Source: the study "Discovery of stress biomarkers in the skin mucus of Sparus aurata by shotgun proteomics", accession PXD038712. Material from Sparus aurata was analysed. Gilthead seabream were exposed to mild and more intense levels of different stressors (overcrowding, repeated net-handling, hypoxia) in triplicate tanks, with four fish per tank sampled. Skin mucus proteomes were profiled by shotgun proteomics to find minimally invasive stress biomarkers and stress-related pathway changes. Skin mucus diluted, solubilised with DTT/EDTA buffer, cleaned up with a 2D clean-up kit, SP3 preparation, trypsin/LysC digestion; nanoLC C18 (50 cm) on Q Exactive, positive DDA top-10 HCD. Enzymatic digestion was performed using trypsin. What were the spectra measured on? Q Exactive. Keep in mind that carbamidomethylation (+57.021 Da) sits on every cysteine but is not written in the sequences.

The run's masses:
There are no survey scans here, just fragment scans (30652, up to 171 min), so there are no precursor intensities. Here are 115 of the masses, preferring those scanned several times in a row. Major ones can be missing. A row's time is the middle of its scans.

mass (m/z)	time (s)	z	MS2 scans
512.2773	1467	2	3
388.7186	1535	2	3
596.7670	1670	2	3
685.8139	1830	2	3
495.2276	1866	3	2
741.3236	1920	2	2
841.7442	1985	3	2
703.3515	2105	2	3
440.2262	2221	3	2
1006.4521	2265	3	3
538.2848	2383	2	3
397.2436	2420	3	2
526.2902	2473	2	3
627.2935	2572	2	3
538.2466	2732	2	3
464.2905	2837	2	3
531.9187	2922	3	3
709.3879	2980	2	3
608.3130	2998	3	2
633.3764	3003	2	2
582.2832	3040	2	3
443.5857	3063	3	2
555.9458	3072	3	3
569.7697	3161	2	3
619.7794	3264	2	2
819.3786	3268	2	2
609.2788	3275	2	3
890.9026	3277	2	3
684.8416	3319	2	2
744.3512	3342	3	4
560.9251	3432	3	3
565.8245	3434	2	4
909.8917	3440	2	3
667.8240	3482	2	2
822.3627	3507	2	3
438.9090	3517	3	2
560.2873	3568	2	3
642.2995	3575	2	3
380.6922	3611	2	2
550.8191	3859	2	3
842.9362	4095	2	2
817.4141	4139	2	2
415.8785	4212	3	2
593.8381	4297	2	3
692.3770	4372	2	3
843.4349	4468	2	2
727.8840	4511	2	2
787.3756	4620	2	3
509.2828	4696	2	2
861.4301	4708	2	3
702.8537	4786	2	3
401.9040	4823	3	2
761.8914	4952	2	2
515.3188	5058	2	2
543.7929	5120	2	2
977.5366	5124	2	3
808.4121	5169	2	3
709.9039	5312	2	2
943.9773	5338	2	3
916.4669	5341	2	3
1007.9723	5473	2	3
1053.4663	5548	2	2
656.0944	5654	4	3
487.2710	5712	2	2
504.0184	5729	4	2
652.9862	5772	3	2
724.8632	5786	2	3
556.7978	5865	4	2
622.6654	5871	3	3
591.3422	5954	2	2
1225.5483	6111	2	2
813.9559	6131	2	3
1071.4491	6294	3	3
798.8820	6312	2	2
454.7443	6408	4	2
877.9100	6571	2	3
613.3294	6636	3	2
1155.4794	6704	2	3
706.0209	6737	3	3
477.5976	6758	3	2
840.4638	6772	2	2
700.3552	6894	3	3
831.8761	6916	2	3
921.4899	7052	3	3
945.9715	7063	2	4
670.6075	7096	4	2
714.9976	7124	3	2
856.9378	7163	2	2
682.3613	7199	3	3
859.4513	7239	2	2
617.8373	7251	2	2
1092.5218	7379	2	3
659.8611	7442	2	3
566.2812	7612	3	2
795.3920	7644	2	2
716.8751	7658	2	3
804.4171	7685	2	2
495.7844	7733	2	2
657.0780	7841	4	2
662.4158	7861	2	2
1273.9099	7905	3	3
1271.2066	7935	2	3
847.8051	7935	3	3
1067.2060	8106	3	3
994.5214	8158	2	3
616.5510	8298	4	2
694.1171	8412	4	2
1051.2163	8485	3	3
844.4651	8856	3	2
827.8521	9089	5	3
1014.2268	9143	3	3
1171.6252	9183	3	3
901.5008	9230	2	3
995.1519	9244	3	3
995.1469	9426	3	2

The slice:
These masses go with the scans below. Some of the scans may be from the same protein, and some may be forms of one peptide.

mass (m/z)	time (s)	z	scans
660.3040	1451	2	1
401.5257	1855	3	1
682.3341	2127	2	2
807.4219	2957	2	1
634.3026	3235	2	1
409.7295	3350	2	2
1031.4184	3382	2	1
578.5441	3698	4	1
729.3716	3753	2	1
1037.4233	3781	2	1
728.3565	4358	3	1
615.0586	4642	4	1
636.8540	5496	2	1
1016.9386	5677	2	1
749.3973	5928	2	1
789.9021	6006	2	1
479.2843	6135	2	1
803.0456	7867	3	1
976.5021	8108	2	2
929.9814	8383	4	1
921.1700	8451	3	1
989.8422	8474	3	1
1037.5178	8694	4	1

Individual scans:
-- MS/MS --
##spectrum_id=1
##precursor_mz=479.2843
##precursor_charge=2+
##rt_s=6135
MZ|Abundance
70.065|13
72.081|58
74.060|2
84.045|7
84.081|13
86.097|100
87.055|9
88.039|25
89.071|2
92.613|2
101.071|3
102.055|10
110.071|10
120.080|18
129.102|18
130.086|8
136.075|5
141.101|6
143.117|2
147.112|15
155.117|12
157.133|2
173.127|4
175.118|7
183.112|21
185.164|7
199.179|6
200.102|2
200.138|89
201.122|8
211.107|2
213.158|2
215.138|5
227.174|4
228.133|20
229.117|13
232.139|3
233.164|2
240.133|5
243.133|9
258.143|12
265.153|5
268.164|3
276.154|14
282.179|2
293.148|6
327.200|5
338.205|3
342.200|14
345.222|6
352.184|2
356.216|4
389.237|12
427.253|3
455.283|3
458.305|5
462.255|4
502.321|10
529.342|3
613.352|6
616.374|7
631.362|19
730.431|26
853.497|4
Fragment assignments:
147.112,y1
276.154,y2
389.237,y3
502.321,y4
631.362,y5
730.431,y6
228.133,b2
327.200,b3
129.102,y1-H2O
130.086,y1-NH3
258.143,y2-H2O
613.352,y5-H2O
211.107,b2-NH3
87.055,a1
200.138,a2
185.164,int. LV-CO
199.179,int. LL-CO
201.122,int. VE-CO
213.158,int. LV
215.138,int. EL-CO
227.174,int. LL
229.117,int. VE
243.133,int. EL
338.205,int. ELL-H2O
342.200,int. LVE
356.216,int. ELL
455.283,int. LVEL
72.081,V immonium
84.045,E-H2O immonium
84.081,K-NH3 immonium
86.097,L/I immonium
102.055,E immonium
Candidate: NLVELLEK (0.99)
From: Uncharacterized LOC115588455 (LOC115588455, A0A671TVD5)

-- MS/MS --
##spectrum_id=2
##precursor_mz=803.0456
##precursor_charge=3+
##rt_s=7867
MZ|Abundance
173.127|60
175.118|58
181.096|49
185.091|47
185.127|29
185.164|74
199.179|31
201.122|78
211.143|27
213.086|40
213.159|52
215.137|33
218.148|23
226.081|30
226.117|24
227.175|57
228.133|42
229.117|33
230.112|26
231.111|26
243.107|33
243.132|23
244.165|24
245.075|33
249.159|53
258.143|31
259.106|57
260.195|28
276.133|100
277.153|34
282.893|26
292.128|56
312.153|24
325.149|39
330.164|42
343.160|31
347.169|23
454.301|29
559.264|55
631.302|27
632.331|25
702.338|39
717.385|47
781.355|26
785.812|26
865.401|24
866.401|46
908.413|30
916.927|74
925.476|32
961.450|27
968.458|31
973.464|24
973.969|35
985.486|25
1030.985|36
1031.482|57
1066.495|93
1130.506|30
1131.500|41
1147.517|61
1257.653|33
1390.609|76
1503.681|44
Fragment assignments:
717.385,y6
961.450,y8
1147.517,y10
1390.609,y12
1503.681,y13
866.401,y15++
916.927,y16++
973.464,y17++
1030.985,y18++
276.133,b2
347.169,b3
1066.495,b19++
258.143,y2-H2O
1130.506,y10-NH3
908.413,y16-NH3++
259.106,b2-NH3
312.153,int. DIT-H2O
330.164,int. DIT
973.969,y17++ 13C
1031.482,y18++ 13C
1131.500,y10-NH3 13C
Candidate: FQADITDLLNEGEEDGRDLEK (0.99)
From: Metastasis associated 1 (MTA1, A0A671Z0G3)

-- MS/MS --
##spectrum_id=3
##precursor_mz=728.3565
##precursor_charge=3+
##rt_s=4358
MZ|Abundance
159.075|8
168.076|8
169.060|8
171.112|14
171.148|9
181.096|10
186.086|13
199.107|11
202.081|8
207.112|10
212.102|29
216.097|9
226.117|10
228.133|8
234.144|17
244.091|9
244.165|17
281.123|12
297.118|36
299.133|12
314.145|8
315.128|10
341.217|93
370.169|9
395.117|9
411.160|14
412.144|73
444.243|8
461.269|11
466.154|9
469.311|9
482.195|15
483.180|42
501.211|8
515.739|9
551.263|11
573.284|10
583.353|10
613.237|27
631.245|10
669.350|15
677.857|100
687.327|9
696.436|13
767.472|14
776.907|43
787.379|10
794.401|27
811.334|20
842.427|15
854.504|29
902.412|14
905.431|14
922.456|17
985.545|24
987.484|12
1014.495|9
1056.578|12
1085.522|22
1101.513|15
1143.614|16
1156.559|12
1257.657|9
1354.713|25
Fragment assignments:
244.165,y2
341.217,y3
171.112,y3++
469.311,y4
583.353,y5
696.436,y6
767.472,y7
854.504,y8
985.545,y9
1056.578,y10
1143.614,y11
1257.657,y12
1354.713,y13
677.857,y13++
776.907,y15++
842.427,y16++
186.086,b2
314.145,b3
631.245,b6
669.350,y13-NH3++
168.076,b2-H2O
169.060,b2-NH3
297.118,b3-NH3
411.160,b4-H2O
412.144,b4-NH3
482.195,b5-H2O
483.180,b5-NH3
613.237,b6-H2O
811.334,b8-H2O
159.075,int. SA
181.096,int. PT-H2O
199.107,int. PT
202.081,int. NS
212.102,int. PN
216.097,int. QD-CO
228.133,int. LN
244.091,int. QD
281.123,int. PNS-H2O
299.133,int. PNS
315.128,int. QDA
370.169,int. PNSA
501.211,int. PNSAM
Candidate: QGQDAMPTPNSAMSALNKPPK (0.99)
From: Microtubule-associated protein RP/EB family member 1 (MAPRE1, A0A671Z0T7)

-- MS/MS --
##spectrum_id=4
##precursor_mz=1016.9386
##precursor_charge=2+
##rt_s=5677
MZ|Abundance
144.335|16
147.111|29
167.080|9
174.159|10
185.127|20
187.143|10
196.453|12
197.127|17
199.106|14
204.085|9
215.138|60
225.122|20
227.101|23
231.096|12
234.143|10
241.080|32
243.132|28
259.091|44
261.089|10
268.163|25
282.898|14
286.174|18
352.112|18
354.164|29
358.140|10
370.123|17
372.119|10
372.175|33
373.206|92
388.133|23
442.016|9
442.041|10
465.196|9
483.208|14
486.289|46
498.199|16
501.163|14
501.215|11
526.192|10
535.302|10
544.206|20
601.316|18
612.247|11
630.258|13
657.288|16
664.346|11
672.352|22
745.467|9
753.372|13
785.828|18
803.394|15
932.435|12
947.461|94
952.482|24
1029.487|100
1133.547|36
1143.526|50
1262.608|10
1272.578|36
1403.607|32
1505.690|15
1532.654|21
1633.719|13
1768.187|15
Fragment assignments:
147.111,y1
373.206,y3
486.289,y4
601.316,y5
672.352,y6
803.394,y7
932.435,y8
1029.487,y9
1143.526,y10
1272.578,y11
1403.607,y12
1532.654,y13
243.132,b2
372.175,b3
501.215,b4
630.258,b5
225.122,b2-H2O
354.164,b3-H2O
483.208,b4-H2O
612.247,b5-H2O
215.138,a2
199.106,int. PE-CO
227.101,int. PE
231.096,int. EE-CO
241.080,int. EE-H2O
259.091,int. EE
261.089,int. EM
358.140,int. PEM
370.123,int. EEE-H2O
388.133,int. EEE
544.206,int. PEMAD
657.288,int. PEMADL
Candidate: ELEEEMENPEMADLPEK (0.99)
From: Metastasis associated 1 (MTA1, A0A671Z0G3)
Further peaks fit a co-eluting peptide: LATIEDQQWPADESTLSK (2+), giving b2 185.127, y2 234.143, b3 286.174, y5 535.302, y6 664.346, y9 947.461, y10 1133.547, y14 1633.719

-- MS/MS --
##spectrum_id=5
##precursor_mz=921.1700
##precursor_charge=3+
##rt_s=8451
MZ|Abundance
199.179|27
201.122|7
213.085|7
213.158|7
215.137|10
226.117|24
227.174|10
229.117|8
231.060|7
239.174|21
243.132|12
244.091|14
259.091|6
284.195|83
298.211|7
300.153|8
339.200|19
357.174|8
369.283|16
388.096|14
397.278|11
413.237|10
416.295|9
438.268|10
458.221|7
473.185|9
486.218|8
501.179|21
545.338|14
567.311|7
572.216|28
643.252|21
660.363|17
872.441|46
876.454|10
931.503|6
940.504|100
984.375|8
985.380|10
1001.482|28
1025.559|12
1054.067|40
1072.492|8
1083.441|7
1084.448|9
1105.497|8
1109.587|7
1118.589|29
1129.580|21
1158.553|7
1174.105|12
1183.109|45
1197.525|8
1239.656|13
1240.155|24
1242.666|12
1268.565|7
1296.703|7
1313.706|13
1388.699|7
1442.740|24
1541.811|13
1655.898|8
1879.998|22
Fragment assignments:
416.295,y3
545.338,y4
660.363,y5
872.441,y7
1001.482,y8
1129.580,y9
1242.666,y10
1313.706,y11
1442.740,y12
1541.811,y13
1879.998,y16
940.504,y16++
1025.559,y18++
1054.067,y19++
1118.589,y20++
1183.109,y21++
1239.656,y22++
284.195,b3
397.278,b4
931.503,y16-H2O++
1109.587,y20-H2O++
1174.105,y21-H2O++
369.283,a4
199.179,int. LI-CO
201.122,int. VE-CO
213.085,int. PD
213.158,int. LV
215.137,int. IE-CO
226.117,int. PQ
227.174,int. LI
229.117,int. VE
231.060,int. DD
243.132,int. IE
244.091,int. EGG
259.091,int. EE
298.211,int. ALI
300.153,int. VEA
339.200,int. IPQ
357.174,int. EGGI
413.237,int. LVEA
438.268,int. PQLV
473.185,int. DDEL
567.311,int. PQLVE
1240.155,y22++ 13C
Candidate: VALIEEGGIPQLVEALKEPDDELRK (0.99)
From: Plakophilin 3a (PKP3, A0A671U4I6)

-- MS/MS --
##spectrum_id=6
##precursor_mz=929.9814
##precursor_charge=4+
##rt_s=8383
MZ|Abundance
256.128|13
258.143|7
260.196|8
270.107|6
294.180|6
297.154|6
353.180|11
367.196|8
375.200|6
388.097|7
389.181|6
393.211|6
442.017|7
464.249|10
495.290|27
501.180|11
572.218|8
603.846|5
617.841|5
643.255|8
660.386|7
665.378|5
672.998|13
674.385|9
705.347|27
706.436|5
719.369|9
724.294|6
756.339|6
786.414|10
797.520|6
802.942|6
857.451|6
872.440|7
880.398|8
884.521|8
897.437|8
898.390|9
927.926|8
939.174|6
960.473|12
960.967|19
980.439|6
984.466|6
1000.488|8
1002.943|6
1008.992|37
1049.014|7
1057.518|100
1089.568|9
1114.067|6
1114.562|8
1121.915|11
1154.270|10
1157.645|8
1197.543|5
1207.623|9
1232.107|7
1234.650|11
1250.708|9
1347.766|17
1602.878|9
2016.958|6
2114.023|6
Fragment assignments: none made
Candidate: no confident match

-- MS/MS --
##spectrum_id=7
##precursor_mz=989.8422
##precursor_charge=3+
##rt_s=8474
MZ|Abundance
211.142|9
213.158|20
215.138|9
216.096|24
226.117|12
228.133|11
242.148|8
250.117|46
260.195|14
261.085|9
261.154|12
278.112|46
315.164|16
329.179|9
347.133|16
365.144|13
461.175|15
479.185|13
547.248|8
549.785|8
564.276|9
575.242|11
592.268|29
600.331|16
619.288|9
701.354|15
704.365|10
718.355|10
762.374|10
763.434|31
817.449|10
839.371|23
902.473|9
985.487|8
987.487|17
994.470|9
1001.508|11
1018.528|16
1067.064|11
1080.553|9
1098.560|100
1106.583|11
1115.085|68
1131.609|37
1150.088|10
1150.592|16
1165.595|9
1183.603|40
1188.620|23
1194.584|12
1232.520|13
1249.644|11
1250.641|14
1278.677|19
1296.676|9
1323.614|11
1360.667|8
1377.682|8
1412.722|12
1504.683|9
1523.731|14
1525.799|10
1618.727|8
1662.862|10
Fragment assignments:
260.195,y2
619.288,y5
718.355,y6
1001.508,y9
1098.560,y10
549.785,y10++
1412.722,y13
1525.799,y14
1662.862,y15
1115.085,y21++
1188.620,y22++
278.112,b2
365.144,b3
479.185,b4
592.268,b5
1080.553,y10-H2O
261.085,b2-NH3
347.133,b3-H2O
461.175,b4-H2O
575.242,b5-NH3
250.117,a2
564.276,a5
211.142,int. IP
215.138,int. TL
228.133,int. NI
315.164,int. SNI
Candidate: NYSNIFPPSATLHLSNIPPSVVEDDLK (0.99)
From: Polypyrimidine tract-binding protein 1 (PTBP1, A0A671UKX6)

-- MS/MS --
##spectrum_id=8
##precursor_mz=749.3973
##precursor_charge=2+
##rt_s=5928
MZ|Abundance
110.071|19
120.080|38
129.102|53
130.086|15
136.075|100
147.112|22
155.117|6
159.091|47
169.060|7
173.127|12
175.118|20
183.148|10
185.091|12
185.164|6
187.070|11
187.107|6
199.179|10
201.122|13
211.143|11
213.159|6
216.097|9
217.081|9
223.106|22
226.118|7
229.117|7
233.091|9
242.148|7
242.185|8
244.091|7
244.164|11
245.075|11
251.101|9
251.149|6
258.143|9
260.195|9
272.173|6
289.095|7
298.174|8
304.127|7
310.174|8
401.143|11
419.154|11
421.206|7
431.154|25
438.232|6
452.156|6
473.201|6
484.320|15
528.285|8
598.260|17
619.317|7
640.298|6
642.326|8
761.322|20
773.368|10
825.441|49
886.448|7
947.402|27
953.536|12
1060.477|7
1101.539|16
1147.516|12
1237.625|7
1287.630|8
Fragment assignments:
175.118,y1
528.285,y4
642.326,y5
773.368,y6
886.448,y7
1101.539,y9
1287.630,y11
211.143,b2
298.174,b3
183.148,a2
Candidate: LPSVSQLMNPQQR (0.90)
From: Tumor protein 63 (p63) (TP63, A0A671UWB9)

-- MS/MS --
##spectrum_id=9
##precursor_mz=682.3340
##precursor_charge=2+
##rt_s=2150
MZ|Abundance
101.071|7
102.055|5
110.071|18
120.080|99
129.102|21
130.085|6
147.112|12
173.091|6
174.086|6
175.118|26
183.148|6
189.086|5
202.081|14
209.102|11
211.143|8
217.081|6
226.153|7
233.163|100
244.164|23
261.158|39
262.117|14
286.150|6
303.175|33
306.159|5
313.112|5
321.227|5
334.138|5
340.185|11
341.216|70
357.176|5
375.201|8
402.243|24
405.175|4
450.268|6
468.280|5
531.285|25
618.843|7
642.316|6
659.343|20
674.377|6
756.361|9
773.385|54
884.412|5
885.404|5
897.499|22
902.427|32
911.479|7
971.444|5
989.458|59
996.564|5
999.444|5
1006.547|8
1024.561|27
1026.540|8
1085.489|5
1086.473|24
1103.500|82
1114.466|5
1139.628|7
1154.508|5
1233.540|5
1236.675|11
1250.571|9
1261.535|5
Fragment assignments:
175.118,y1
303.175,y2
402.243,y3
531.285,y4
659.343,y5
773.385,y6
902.427,y7
989.458,y8
1103.500,y9
1250.571,y10
261.158,b2
375.201,b3
286.150,y2-NH3
642.316,y5-NH3
756.361,y6-NH3
884.412,y7-H2O
885.404,y7-NH3
971.444,y8-H2O
1085.489,y9-H2O
1086.473,y9-NH3
1233.540,y10-NH3
233.163,a2
174.086,int. NS-CO
189.086,int. SE-CO
202.081,int. NS
217.081,int. SE
262.117,int. FN
357.176,int. QEV
101.071,Q immonium
102.055,E immonium
120.080,F immonium
Candidate: LFNSENQEVQR (0.99)
From: Plakophilin 3a (PKP3, A0A671U4I6)
Further peaks fit a co-eluting peptide: KPLEPTASSLPPK (2+), giving y1 147.112, b2 226.153, y2 244.164, y3 341.216, b4 468.280, y9 897.499, b9 911.479, b10 1024.561, y10 1026.540, y11 1139.628, y12 1236.675

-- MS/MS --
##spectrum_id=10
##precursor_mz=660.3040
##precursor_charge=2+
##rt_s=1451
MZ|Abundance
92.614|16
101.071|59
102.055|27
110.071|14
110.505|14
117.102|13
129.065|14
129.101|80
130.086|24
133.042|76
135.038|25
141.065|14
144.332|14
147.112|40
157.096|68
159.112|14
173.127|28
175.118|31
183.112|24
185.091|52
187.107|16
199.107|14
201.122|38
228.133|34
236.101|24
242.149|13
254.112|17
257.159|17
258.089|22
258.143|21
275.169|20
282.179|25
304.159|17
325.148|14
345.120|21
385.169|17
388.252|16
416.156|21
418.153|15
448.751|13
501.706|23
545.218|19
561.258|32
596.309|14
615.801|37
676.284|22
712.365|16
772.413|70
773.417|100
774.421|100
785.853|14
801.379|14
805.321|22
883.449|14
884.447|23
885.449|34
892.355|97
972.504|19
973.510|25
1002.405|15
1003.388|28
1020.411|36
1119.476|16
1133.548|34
Fragment assignments:
175.118,y1
304.159,y2
561.258,y4
676.284,y5
805.321,y6
892.355,y7
1020.411,y8
1119.476,y9
201.122,b2
1002.405,y8-H2O
1003.388,y8-NH3
501.706,y8-H2O++
183.112,b2-H2O
282.179,b3-H2O
173.127,a2
101.071,Q immonium
102.055,E immonium
Candidate: LSVQSEDQEER (0.90)
From: Mitochondrial disaggregase (CLPB, A0A671VSJ3)

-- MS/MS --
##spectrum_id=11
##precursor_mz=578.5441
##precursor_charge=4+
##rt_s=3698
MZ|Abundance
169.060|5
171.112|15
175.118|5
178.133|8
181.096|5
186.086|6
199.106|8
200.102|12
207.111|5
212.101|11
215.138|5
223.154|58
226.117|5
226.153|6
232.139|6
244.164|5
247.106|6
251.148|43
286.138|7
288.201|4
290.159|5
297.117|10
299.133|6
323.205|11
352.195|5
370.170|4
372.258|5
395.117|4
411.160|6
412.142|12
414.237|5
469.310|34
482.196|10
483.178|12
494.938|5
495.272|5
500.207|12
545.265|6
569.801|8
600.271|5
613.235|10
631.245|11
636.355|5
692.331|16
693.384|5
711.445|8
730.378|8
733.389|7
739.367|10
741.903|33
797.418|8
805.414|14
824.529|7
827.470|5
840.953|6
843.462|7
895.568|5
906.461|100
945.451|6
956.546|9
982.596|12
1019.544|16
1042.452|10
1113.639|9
Against scan 3, this peptide measures about 128.10 Da heavier. Shared peaks include scan 3's b2 and b6. Shifted by that mass: scan 3's y2 to 372.258 (y3 here), y3 to 469.310 (y4 here), y5 to 711.445 (y6 here), y6 to 824.529 (y7 here), y7 to 895.568 (y8 here).
Fragment assignments:
372.258,y3
469.310,y4
711.445,y6
824.529,y7
895.568,y8
982.596,y9
1113.639,y10
636.355,y12++
693.384,y13++
741.903,y14++
494.938,y14+++
840.953,y16++
186.086,b2
500.207,b5
631.245,b6
733.389,y14-NH3++
169.060,b2-NH3
297.117,b3-NH3
411.160,b4-H2O
412.142,b4-NH3
482.196,b5-H2O
483.178,b5-NH3
613.235,b6-H2O
171.112,int. PT-CO
181.096,int. PT-H2O
199.106,int. PT
212.101,int. PN
226.153,int. KP
299.133,int. PNS
323.205,int. KPP
370.170,int. PNSA
495.272,y14+++ 13C
Candidate: QGQDAMPTPNSAMSALNKPPKK (0.99)
From: Microtubule-associated protein RP/EB family member 1 (MAPRE1, A0A671Z0T7)

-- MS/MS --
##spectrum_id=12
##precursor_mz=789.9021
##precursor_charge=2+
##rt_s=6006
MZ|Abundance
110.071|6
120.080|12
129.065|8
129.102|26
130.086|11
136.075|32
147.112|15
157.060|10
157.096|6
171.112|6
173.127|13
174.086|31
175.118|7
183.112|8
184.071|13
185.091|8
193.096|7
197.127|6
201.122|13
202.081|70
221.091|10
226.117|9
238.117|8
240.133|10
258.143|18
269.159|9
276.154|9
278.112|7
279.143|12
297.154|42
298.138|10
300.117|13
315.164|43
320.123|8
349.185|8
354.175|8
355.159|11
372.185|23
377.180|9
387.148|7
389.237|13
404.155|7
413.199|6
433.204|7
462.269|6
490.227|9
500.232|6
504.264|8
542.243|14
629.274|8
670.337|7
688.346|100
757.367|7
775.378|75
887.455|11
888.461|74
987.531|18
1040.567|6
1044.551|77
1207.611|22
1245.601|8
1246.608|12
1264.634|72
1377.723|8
Fragment assignments:
147.112,y1
276.154,y2
389.237,y3
504.264,y4
688.346,y6
775.378,y7
888.461,y8
987.531,y9
1044.551,y10
1207.611,y11
1264.634,y12
1377.723,y13
202.081,b2
315.164,b3
372.185,b4
129.102,y1-H2O
130.086,y1-NH3
258.143,y2-H2O
670.337,y6-H2O
757.367,y7-H2O
184.071,b2-H2O
297.154,b3-H2O
298.138,b3-NH3
354.175,b4-H2O
355.159,b4-NH3
174.086,a2
157.096,int. GV
171.112,int. IG
173.127,int. SI-CO
183.112,int. SI-H2O
185.091,int. SP
193.096,int. GY-CO
201.122,int. SI
221.091,int. GY
278.112,int. GYG
300.117,int. PSD
377.180,int. GYGV
387.148,int. SPSD
413.199,int. PSDL
542.243,int. PSDLE
136.075,Y immonium
Candidate: NSIGYGVLSPSDLEK (0.99)
From: a variant or close relative of Zgc:136872 (LOC115565930, A0A671WTC6)

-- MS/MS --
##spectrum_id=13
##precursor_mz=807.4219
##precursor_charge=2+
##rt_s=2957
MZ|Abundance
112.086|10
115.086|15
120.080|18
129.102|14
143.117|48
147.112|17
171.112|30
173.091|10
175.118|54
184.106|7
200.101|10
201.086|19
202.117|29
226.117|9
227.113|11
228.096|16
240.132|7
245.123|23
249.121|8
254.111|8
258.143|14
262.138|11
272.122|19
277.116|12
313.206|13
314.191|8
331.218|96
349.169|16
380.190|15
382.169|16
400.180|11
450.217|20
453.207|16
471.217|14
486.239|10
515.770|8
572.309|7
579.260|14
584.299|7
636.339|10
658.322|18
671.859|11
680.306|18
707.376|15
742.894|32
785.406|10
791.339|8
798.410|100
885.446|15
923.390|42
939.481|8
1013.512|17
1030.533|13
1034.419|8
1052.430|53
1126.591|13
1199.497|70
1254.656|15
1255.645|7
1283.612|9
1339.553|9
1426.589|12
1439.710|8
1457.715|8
Fragment assignments:
175.118,y1
331.218,y2
1030.533,y9
515.770,y9++
572.309,y10++
636.339,y12++
671.859,y13++
707.376,y14++
742.894,y15++
201.086,b2
272.122,b3
400.180,b5
471.217,b6
584.299,b7
939.481,b10
1283.612,b14
1439.710,b15
313.206,y2-H2O
314.191,y2-NH3
486.239,y4-NH3
658.322,y6-NH3
885.446,y8-NH3
1013.512,y9-NH3
1126.591,y10-NH3
1254.656,y12-NH3
254.111,b3-H2O
382.169,b5-H2O
453.207,b6-H2O
173.091,a2
798.410,precursor-H2O++
200.101,int. AAG
112.086,R-NH3 immonium
Candidate: EAAAGALQNITAGDRR (0.99)
From: Plakophilin 3a (PKP3, A0A671U4I6)

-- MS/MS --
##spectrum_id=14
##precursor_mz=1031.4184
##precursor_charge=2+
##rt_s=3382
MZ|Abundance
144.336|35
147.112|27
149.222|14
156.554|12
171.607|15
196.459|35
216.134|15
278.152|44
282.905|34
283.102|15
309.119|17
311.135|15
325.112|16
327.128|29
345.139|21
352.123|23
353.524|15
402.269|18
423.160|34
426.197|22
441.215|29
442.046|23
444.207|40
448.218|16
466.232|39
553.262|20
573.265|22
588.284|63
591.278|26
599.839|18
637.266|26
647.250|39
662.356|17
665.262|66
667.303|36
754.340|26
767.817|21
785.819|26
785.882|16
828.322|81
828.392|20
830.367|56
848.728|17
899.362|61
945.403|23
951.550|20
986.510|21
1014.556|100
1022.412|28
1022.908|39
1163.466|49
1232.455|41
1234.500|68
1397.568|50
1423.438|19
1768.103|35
Fragment assignments:
147.112,y1
278.152,y2
466.232,y4
553.262,y5
667.303,y7
830.367,y8
945.403,y9
1163.466,y11
1234.500,y12
1397.568,y13
767.817,y14++
283.102,b3
665.262,b7
828.322,b8
899.362,b9
1232.455,b12
448.218,y4-H2O
352.123,b4-H2O
423.160,b5-H2O
647.250,b7-H2O
637.266,a7
1022.412,precursor-H2O++
1022.908,precursor-NH3++
Candidate: (pyro)-QNGSASHYAMSDYGGSSTMK (0.99)
From: Plakophilin 3a (PKP3, A0A671U4I6)

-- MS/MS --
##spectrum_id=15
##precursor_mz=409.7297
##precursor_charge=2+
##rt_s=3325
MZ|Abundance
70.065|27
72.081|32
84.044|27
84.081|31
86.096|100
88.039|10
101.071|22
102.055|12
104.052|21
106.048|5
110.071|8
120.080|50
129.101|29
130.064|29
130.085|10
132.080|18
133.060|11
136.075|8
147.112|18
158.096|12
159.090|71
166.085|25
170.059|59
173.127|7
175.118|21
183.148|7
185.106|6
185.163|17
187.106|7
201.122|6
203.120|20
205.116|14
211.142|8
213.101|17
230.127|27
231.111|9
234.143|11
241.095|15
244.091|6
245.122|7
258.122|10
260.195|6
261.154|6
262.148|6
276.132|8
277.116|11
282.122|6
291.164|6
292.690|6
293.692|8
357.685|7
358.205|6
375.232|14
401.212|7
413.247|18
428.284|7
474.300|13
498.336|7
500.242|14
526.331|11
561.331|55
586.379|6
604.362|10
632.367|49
Fragment assignments:
175.118,y1
262.148,y2
375.232,y3
474.300,y4
561.331,y5
632.367,y6
258.122,b2
245.122,y2-NH3
358.205,y3-NH3
230.127,a2
401.212,precursor-NH3++
72.081,V immonium
86.096,L/I immonium
159.090,W immonium
Candidate: WASVLSR (0.99)
From: Plakophilin 3a (PKP3, A0A671U4I6)

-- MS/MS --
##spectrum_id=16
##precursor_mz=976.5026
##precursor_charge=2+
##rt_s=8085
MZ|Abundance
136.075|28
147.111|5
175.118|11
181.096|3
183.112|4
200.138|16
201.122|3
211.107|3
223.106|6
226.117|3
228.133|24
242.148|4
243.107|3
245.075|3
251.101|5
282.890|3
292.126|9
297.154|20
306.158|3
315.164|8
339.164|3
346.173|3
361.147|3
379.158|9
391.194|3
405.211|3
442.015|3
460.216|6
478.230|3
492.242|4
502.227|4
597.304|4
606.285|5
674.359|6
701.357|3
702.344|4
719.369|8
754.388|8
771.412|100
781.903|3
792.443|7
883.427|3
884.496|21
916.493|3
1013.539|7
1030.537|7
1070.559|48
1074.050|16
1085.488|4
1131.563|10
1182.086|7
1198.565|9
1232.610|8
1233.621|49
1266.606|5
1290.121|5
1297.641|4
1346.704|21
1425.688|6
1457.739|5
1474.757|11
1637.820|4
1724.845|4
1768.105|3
Fragment assignments:
175.118,y1
306.158,y2
674.359,y6
771.412,y7
884.496,y8
1013.539,y9
1070.559,y10
1233.621,y11
1346.704,y12
1474.757,y13
1637.820,y14
1724.845,y15
228.133,b2
315.164,b3
478.230,b4
606.285,b5
719.369,b6
754.388,y7-NH3
1457.739,y13-NH3
211.107,b2-NH3
297.154,b3-H2O
460.216,b4-H2O
701.357,b6-H2O
702.344,b6-NH3
200.138,a2
183.112,int. LS-H2O
201.122,int. LS
223.106,int. SY-CO
242.148,int. QL
251.101,int. SY
292.126,int. YQ
361.147,int. SYQ-H2O
379.158,int. SYQ
405.211,int. YQL
492.242,int. LSYQ
597.304,int. PPSALM
136.075,Y immonium
Candidate: NLSYQLYGEIPPSALMR (0.99)
From: Plakophilin 3a (PKP3, A0A671U4I6)

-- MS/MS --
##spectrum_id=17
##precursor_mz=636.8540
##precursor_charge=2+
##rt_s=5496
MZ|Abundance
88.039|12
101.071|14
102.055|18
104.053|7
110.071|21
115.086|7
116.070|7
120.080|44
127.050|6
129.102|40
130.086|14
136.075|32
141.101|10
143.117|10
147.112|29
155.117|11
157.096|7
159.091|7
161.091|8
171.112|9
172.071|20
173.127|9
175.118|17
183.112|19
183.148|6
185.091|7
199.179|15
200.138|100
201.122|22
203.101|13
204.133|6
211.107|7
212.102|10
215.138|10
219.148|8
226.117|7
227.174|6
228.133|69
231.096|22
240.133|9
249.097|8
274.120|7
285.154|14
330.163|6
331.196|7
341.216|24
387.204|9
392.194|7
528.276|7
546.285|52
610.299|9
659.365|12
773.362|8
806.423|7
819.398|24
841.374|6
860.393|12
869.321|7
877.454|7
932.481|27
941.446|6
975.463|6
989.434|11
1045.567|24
Fragment assignments:
147.112,y1
204.133,y2
546.285,y6
659.365,y7
819.398,y8
932.481,y9
1045.567,y10
228.133,b2
341.216,b3
129.102,y1-H2O
130.086,y1-NH3
528.276,y6-H2O
211.107,b2-NH3
200.138,a2
387.204,int. IIC
Candidate: NIIICLPTGSGK (0.99)
From: RNA helicase (IFIH1, A0A671Y2L6)

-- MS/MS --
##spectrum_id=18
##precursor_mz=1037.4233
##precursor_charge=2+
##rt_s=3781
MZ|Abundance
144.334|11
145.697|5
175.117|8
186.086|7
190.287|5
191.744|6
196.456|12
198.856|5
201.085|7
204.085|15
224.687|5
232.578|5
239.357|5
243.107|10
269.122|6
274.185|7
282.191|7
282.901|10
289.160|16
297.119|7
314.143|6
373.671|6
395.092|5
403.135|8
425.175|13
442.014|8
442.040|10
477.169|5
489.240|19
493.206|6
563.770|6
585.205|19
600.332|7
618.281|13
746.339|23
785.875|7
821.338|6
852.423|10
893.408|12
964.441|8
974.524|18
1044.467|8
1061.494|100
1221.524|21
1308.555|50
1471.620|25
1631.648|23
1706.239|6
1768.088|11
Fragment assignments:
175.117,y1
289.160,y2
489.240,y4
618.281,y5
746.339,y6
893.408,y7
964.441,y8
1061.494,y9
1221.524,y10
1308.555,y11
1471.620,y12
1631.648,y13
201.085,b2
1044.467,y9-NH3
297.119,b4-H2O
425.175,b5-H2O
585.205,b6-H2O
186.086,int. GQ
243.107,int. GGQ
314.143,int. AGGQ
403.135,int. GGQC
Candidate: EAGGQCYSCPAFQEAENR (0.99)
From: Uncharacterized LOC115588455 (LOC115588455, A0A671TVD5)

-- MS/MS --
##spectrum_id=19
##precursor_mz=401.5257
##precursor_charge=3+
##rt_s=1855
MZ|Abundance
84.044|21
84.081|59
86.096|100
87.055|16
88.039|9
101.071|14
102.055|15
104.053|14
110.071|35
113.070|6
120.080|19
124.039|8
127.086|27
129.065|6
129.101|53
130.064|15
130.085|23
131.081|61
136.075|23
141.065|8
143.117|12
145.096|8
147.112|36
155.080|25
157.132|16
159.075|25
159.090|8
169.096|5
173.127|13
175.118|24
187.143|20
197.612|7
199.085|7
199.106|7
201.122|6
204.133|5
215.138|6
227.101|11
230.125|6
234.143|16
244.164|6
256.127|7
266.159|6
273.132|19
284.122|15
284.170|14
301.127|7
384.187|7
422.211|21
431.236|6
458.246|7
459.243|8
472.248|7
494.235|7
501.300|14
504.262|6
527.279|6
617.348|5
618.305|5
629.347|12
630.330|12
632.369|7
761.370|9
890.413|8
Fragment assignments:
147.112,y1
284.170,y2
431.236,y3
630.330,y5
761.370,y6
890.413,y7
494.235,y8++
159.075,b2
129.101,y1-H2O
130.085,y1-NH3
266.159,y2-H2O
141.065,b2-H2O
131.081,a2
284.122,int. GPE
84.044,E-H2O immonium
84.081,K-NH3 immonium
101.071,Q immonium
102.055,E immonium
104.053,M immonium
110.071,H immonium
120.080,F immonium
Candidate: SAGPEMAQFHK (0.99)
From: Plakophilin 3a (PKP3, A0A671U4I6)

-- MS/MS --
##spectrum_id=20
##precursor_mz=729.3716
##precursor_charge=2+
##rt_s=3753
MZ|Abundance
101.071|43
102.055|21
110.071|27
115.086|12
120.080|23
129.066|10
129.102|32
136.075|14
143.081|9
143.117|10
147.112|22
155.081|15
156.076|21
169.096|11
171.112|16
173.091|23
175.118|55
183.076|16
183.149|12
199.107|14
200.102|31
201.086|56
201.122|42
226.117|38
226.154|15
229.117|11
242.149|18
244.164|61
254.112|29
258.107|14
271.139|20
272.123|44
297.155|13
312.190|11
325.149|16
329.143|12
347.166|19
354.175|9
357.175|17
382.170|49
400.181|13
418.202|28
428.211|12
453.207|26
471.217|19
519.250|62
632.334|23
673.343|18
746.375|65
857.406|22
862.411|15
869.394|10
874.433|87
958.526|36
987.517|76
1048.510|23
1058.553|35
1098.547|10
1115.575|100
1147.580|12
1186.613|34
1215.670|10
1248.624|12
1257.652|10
Against scan 13, the neutral mass is about 156.10 Da lighter. Recurring here: that scan's b2, b3, b5, b6 and y1. Moved by the same mass: scan 13's y9 to 874.433 (y8 here).
Fragment assignments:
175.118,y1
347.166,y3
418.202,y4
519.250,y5
632.334,y6
746.375,y7
874.433,y8
987.517,y9
1058.553,y10
1115.575,y11
1186.613,y12
1257.652,y13
201.086,b2
272.123,b3
400.181,b5
471.217,b6
857.406,y8-NH3
1098.547,y11-NH3
183.076,b2-H2O
254.112,b3-H2O
325.149,b4-H2O
382.170,b5-H2O
453.207,b6-H2O
102.055,a1
173.091,a2
115.086,int. AA-CO
129.066,int. AG
143.081,int. AA
200.102,int. AAG
242.149,int. LQ
271.139,int. AAAG
101.071,Q immonium
Candidate: EAAAGALQNITAGDR (0.99)
From: Plakophilin 3a (PKP3, A0A671U4I6)

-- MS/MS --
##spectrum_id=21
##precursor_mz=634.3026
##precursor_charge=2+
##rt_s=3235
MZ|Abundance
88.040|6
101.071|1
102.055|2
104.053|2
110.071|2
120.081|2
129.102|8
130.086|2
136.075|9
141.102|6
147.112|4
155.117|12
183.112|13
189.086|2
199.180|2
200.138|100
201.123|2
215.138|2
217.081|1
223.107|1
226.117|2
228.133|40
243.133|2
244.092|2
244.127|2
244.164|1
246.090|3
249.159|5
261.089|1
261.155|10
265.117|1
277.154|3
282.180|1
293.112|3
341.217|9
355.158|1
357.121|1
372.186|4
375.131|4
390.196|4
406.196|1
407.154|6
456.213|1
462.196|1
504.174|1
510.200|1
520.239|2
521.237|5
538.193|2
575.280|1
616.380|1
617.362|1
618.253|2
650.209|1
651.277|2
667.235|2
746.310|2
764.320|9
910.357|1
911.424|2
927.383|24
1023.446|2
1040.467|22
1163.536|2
Fragment assignments:
147.112,y1
261.155,y2
390.196,y3
521.237,y4
764.320,y6
927.383,y7
1040.467,y8
228.133,b2
341.217,b3
129.102,y1-H2O
130.086,y1-NH3
244.127,y2-NH3
372.186,y3-H2O
618.253,y5-NH3
746.310,y6-H2O
910.357,y7-NH3
1023.446,y8-NH3
200.138,a2
244.092,int. EN
246.090,int. NM
249.159,int. IY-CO
261.089,int. ME
265.117,int. YE-CO
277.154,int. IY
293.112,int. YE
357.121,int. ENM-H2O
375.131,int. ENM
406.196,int. IYE
407.154,int. YEN
504.174,int. ENME
520.239,int. IYEN
538.193,int. YENM
102.055,E immonium
104.053,M immonium
136.075,Y immonium
Candidate: NIIYENMENK (0.99)
From: Plakophilin 3a (PKP3, A0A671U4I6)

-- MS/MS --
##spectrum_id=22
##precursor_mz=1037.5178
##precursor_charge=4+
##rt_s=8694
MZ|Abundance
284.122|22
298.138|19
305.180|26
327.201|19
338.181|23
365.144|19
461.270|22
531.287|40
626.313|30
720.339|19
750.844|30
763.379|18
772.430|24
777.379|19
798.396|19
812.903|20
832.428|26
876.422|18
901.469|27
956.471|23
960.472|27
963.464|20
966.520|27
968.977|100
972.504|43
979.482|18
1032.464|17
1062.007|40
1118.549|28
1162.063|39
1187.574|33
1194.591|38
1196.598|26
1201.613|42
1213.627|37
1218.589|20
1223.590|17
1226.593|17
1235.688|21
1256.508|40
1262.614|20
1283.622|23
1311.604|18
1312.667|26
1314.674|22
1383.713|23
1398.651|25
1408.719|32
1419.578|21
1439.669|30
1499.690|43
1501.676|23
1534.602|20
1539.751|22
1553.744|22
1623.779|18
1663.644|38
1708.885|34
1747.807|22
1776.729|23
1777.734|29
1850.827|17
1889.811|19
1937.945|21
Fragment assignments: none made
Candidate: unknown

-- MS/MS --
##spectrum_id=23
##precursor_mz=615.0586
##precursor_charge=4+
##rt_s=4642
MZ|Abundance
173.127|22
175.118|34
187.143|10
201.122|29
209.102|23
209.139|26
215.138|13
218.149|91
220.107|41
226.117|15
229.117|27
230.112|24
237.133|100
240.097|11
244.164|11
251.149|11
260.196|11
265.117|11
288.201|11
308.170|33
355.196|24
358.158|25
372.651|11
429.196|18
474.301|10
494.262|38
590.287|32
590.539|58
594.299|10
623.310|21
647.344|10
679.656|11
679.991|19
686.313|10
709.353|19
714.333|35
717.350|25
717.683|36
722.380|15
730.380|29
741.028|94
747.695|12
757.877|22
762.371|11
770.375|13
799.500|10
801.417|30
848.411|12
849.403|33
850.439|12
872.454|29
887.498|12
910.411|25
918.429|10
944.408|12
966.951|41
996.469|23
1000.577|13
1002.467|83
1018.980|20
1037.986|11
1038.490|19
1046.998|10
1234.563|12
Fragment assignments:
218.149,y2
494.262,y8++
594.299,y10++
1018.980,y17++
679.656,y17+++
717.350,y18+++
741.028,y19+++
590.287,y20++++
237.133,b2
308.170,b3
623.310,b16+++
201.122,y2-NH3
966.951,y16-NH3++
209.139,a2
590.539,y20++++ 13C
679.991,y17+++ 13C
717.683,y18+++ 13C
Candidate: VHAISESNRFEAEIRQEQDAK (0.90)
From: EF-hand domain family, member D2 (EFHD2, A0A671TVG7)

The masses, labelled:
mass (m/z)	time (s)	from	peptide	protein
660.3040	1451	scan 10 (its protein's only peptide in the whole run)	LSVQSEDQEER	CLPB (rests on one peptide)
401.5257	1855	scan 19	SAGPEMAQFHK	PKP3
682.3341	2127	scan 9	LFNSENQEVQR	PKP3
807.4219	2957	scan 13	EAAAGALQNITAGDRR	PKP3
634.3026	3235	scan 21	NIIYENMENK	PKP3
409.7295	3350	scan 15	WASVLSR	PKP3
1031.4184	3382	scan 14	(pyro)-QNGSASHYAMSDYGGSSTMK	PKP3
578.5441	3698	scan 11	QGQDAMPTPNSAMSALNKPPKK	MAPRE1
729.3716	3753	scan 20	EAAAGALQNITAGDR	PKP3
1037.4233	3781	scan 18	EAGGQCYSCPAFQEAENR	Uncharacterized LOC115588455 (A0A671TVD5)
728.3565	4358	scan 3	QGQDAMPTPNSAMSALNKPPK	MAPRE1
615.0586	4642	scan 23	VHAISESNRFEAEIRQEQDAK	EFHD2
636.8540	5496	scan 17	NIIICLPTGSGK	IFIH1
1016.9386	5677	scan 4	ELEEEMENPEMADLPEK	MTA1
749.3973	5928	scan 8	LPSVSQLMNPQQR	TP63
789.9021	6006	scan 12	NSIGYGVLSPSDLEK	a variant or close relative of Zgc:136872 (A0A671WTC6)
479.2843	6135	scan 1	NLVELLEK	Uncharacterized LOC115588455 (A0A671TVD5)
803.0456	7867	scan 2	FQADITDLLNEGEEDGRDLEK	MTA1
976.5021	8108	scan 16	NLSYQLYGEIPPSALMR	PKP3
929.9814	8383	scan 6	unknown	-
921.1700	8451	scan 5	VALIEEGGIPQLVEALKEPDDELRK	PKP3
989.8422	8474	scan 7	NYSNIFPPSATLHLSNIPPSVVEDDLK	PTBP1
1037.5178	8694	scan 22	unknown	-

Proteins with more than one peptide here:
- Scans 1 and 18: 2 peptides of Uncharacterized LOC115588455 (LOC115588455, A0A671TVD5). These scans cover residues 574-581 and 588-605 of its 977 residues.
- Scans 2 and 4: 2 peptides of Metastasis associated 1 (MTA1, A0A671Z0G3). These scans cover residues 65-81 and 156-176 of its 667 residues.
- Scans 3 and 11: 2 peptides of Microtubule-associated protein RP/EB family member 1 (MAPRE1, A0A671Z0T7). These scans cover residues 131-152 of its 258 residues.
- Scans 5, 9, 13, 14, 15, 16, 19, 20 and 21: 9 peptides of Plakophilin 3a (PKP3, A0A671U4I6). These scans cover residues 62-81, 119-129, 418-428, 436-470, 583-599 and 673-695 of its 847 residues.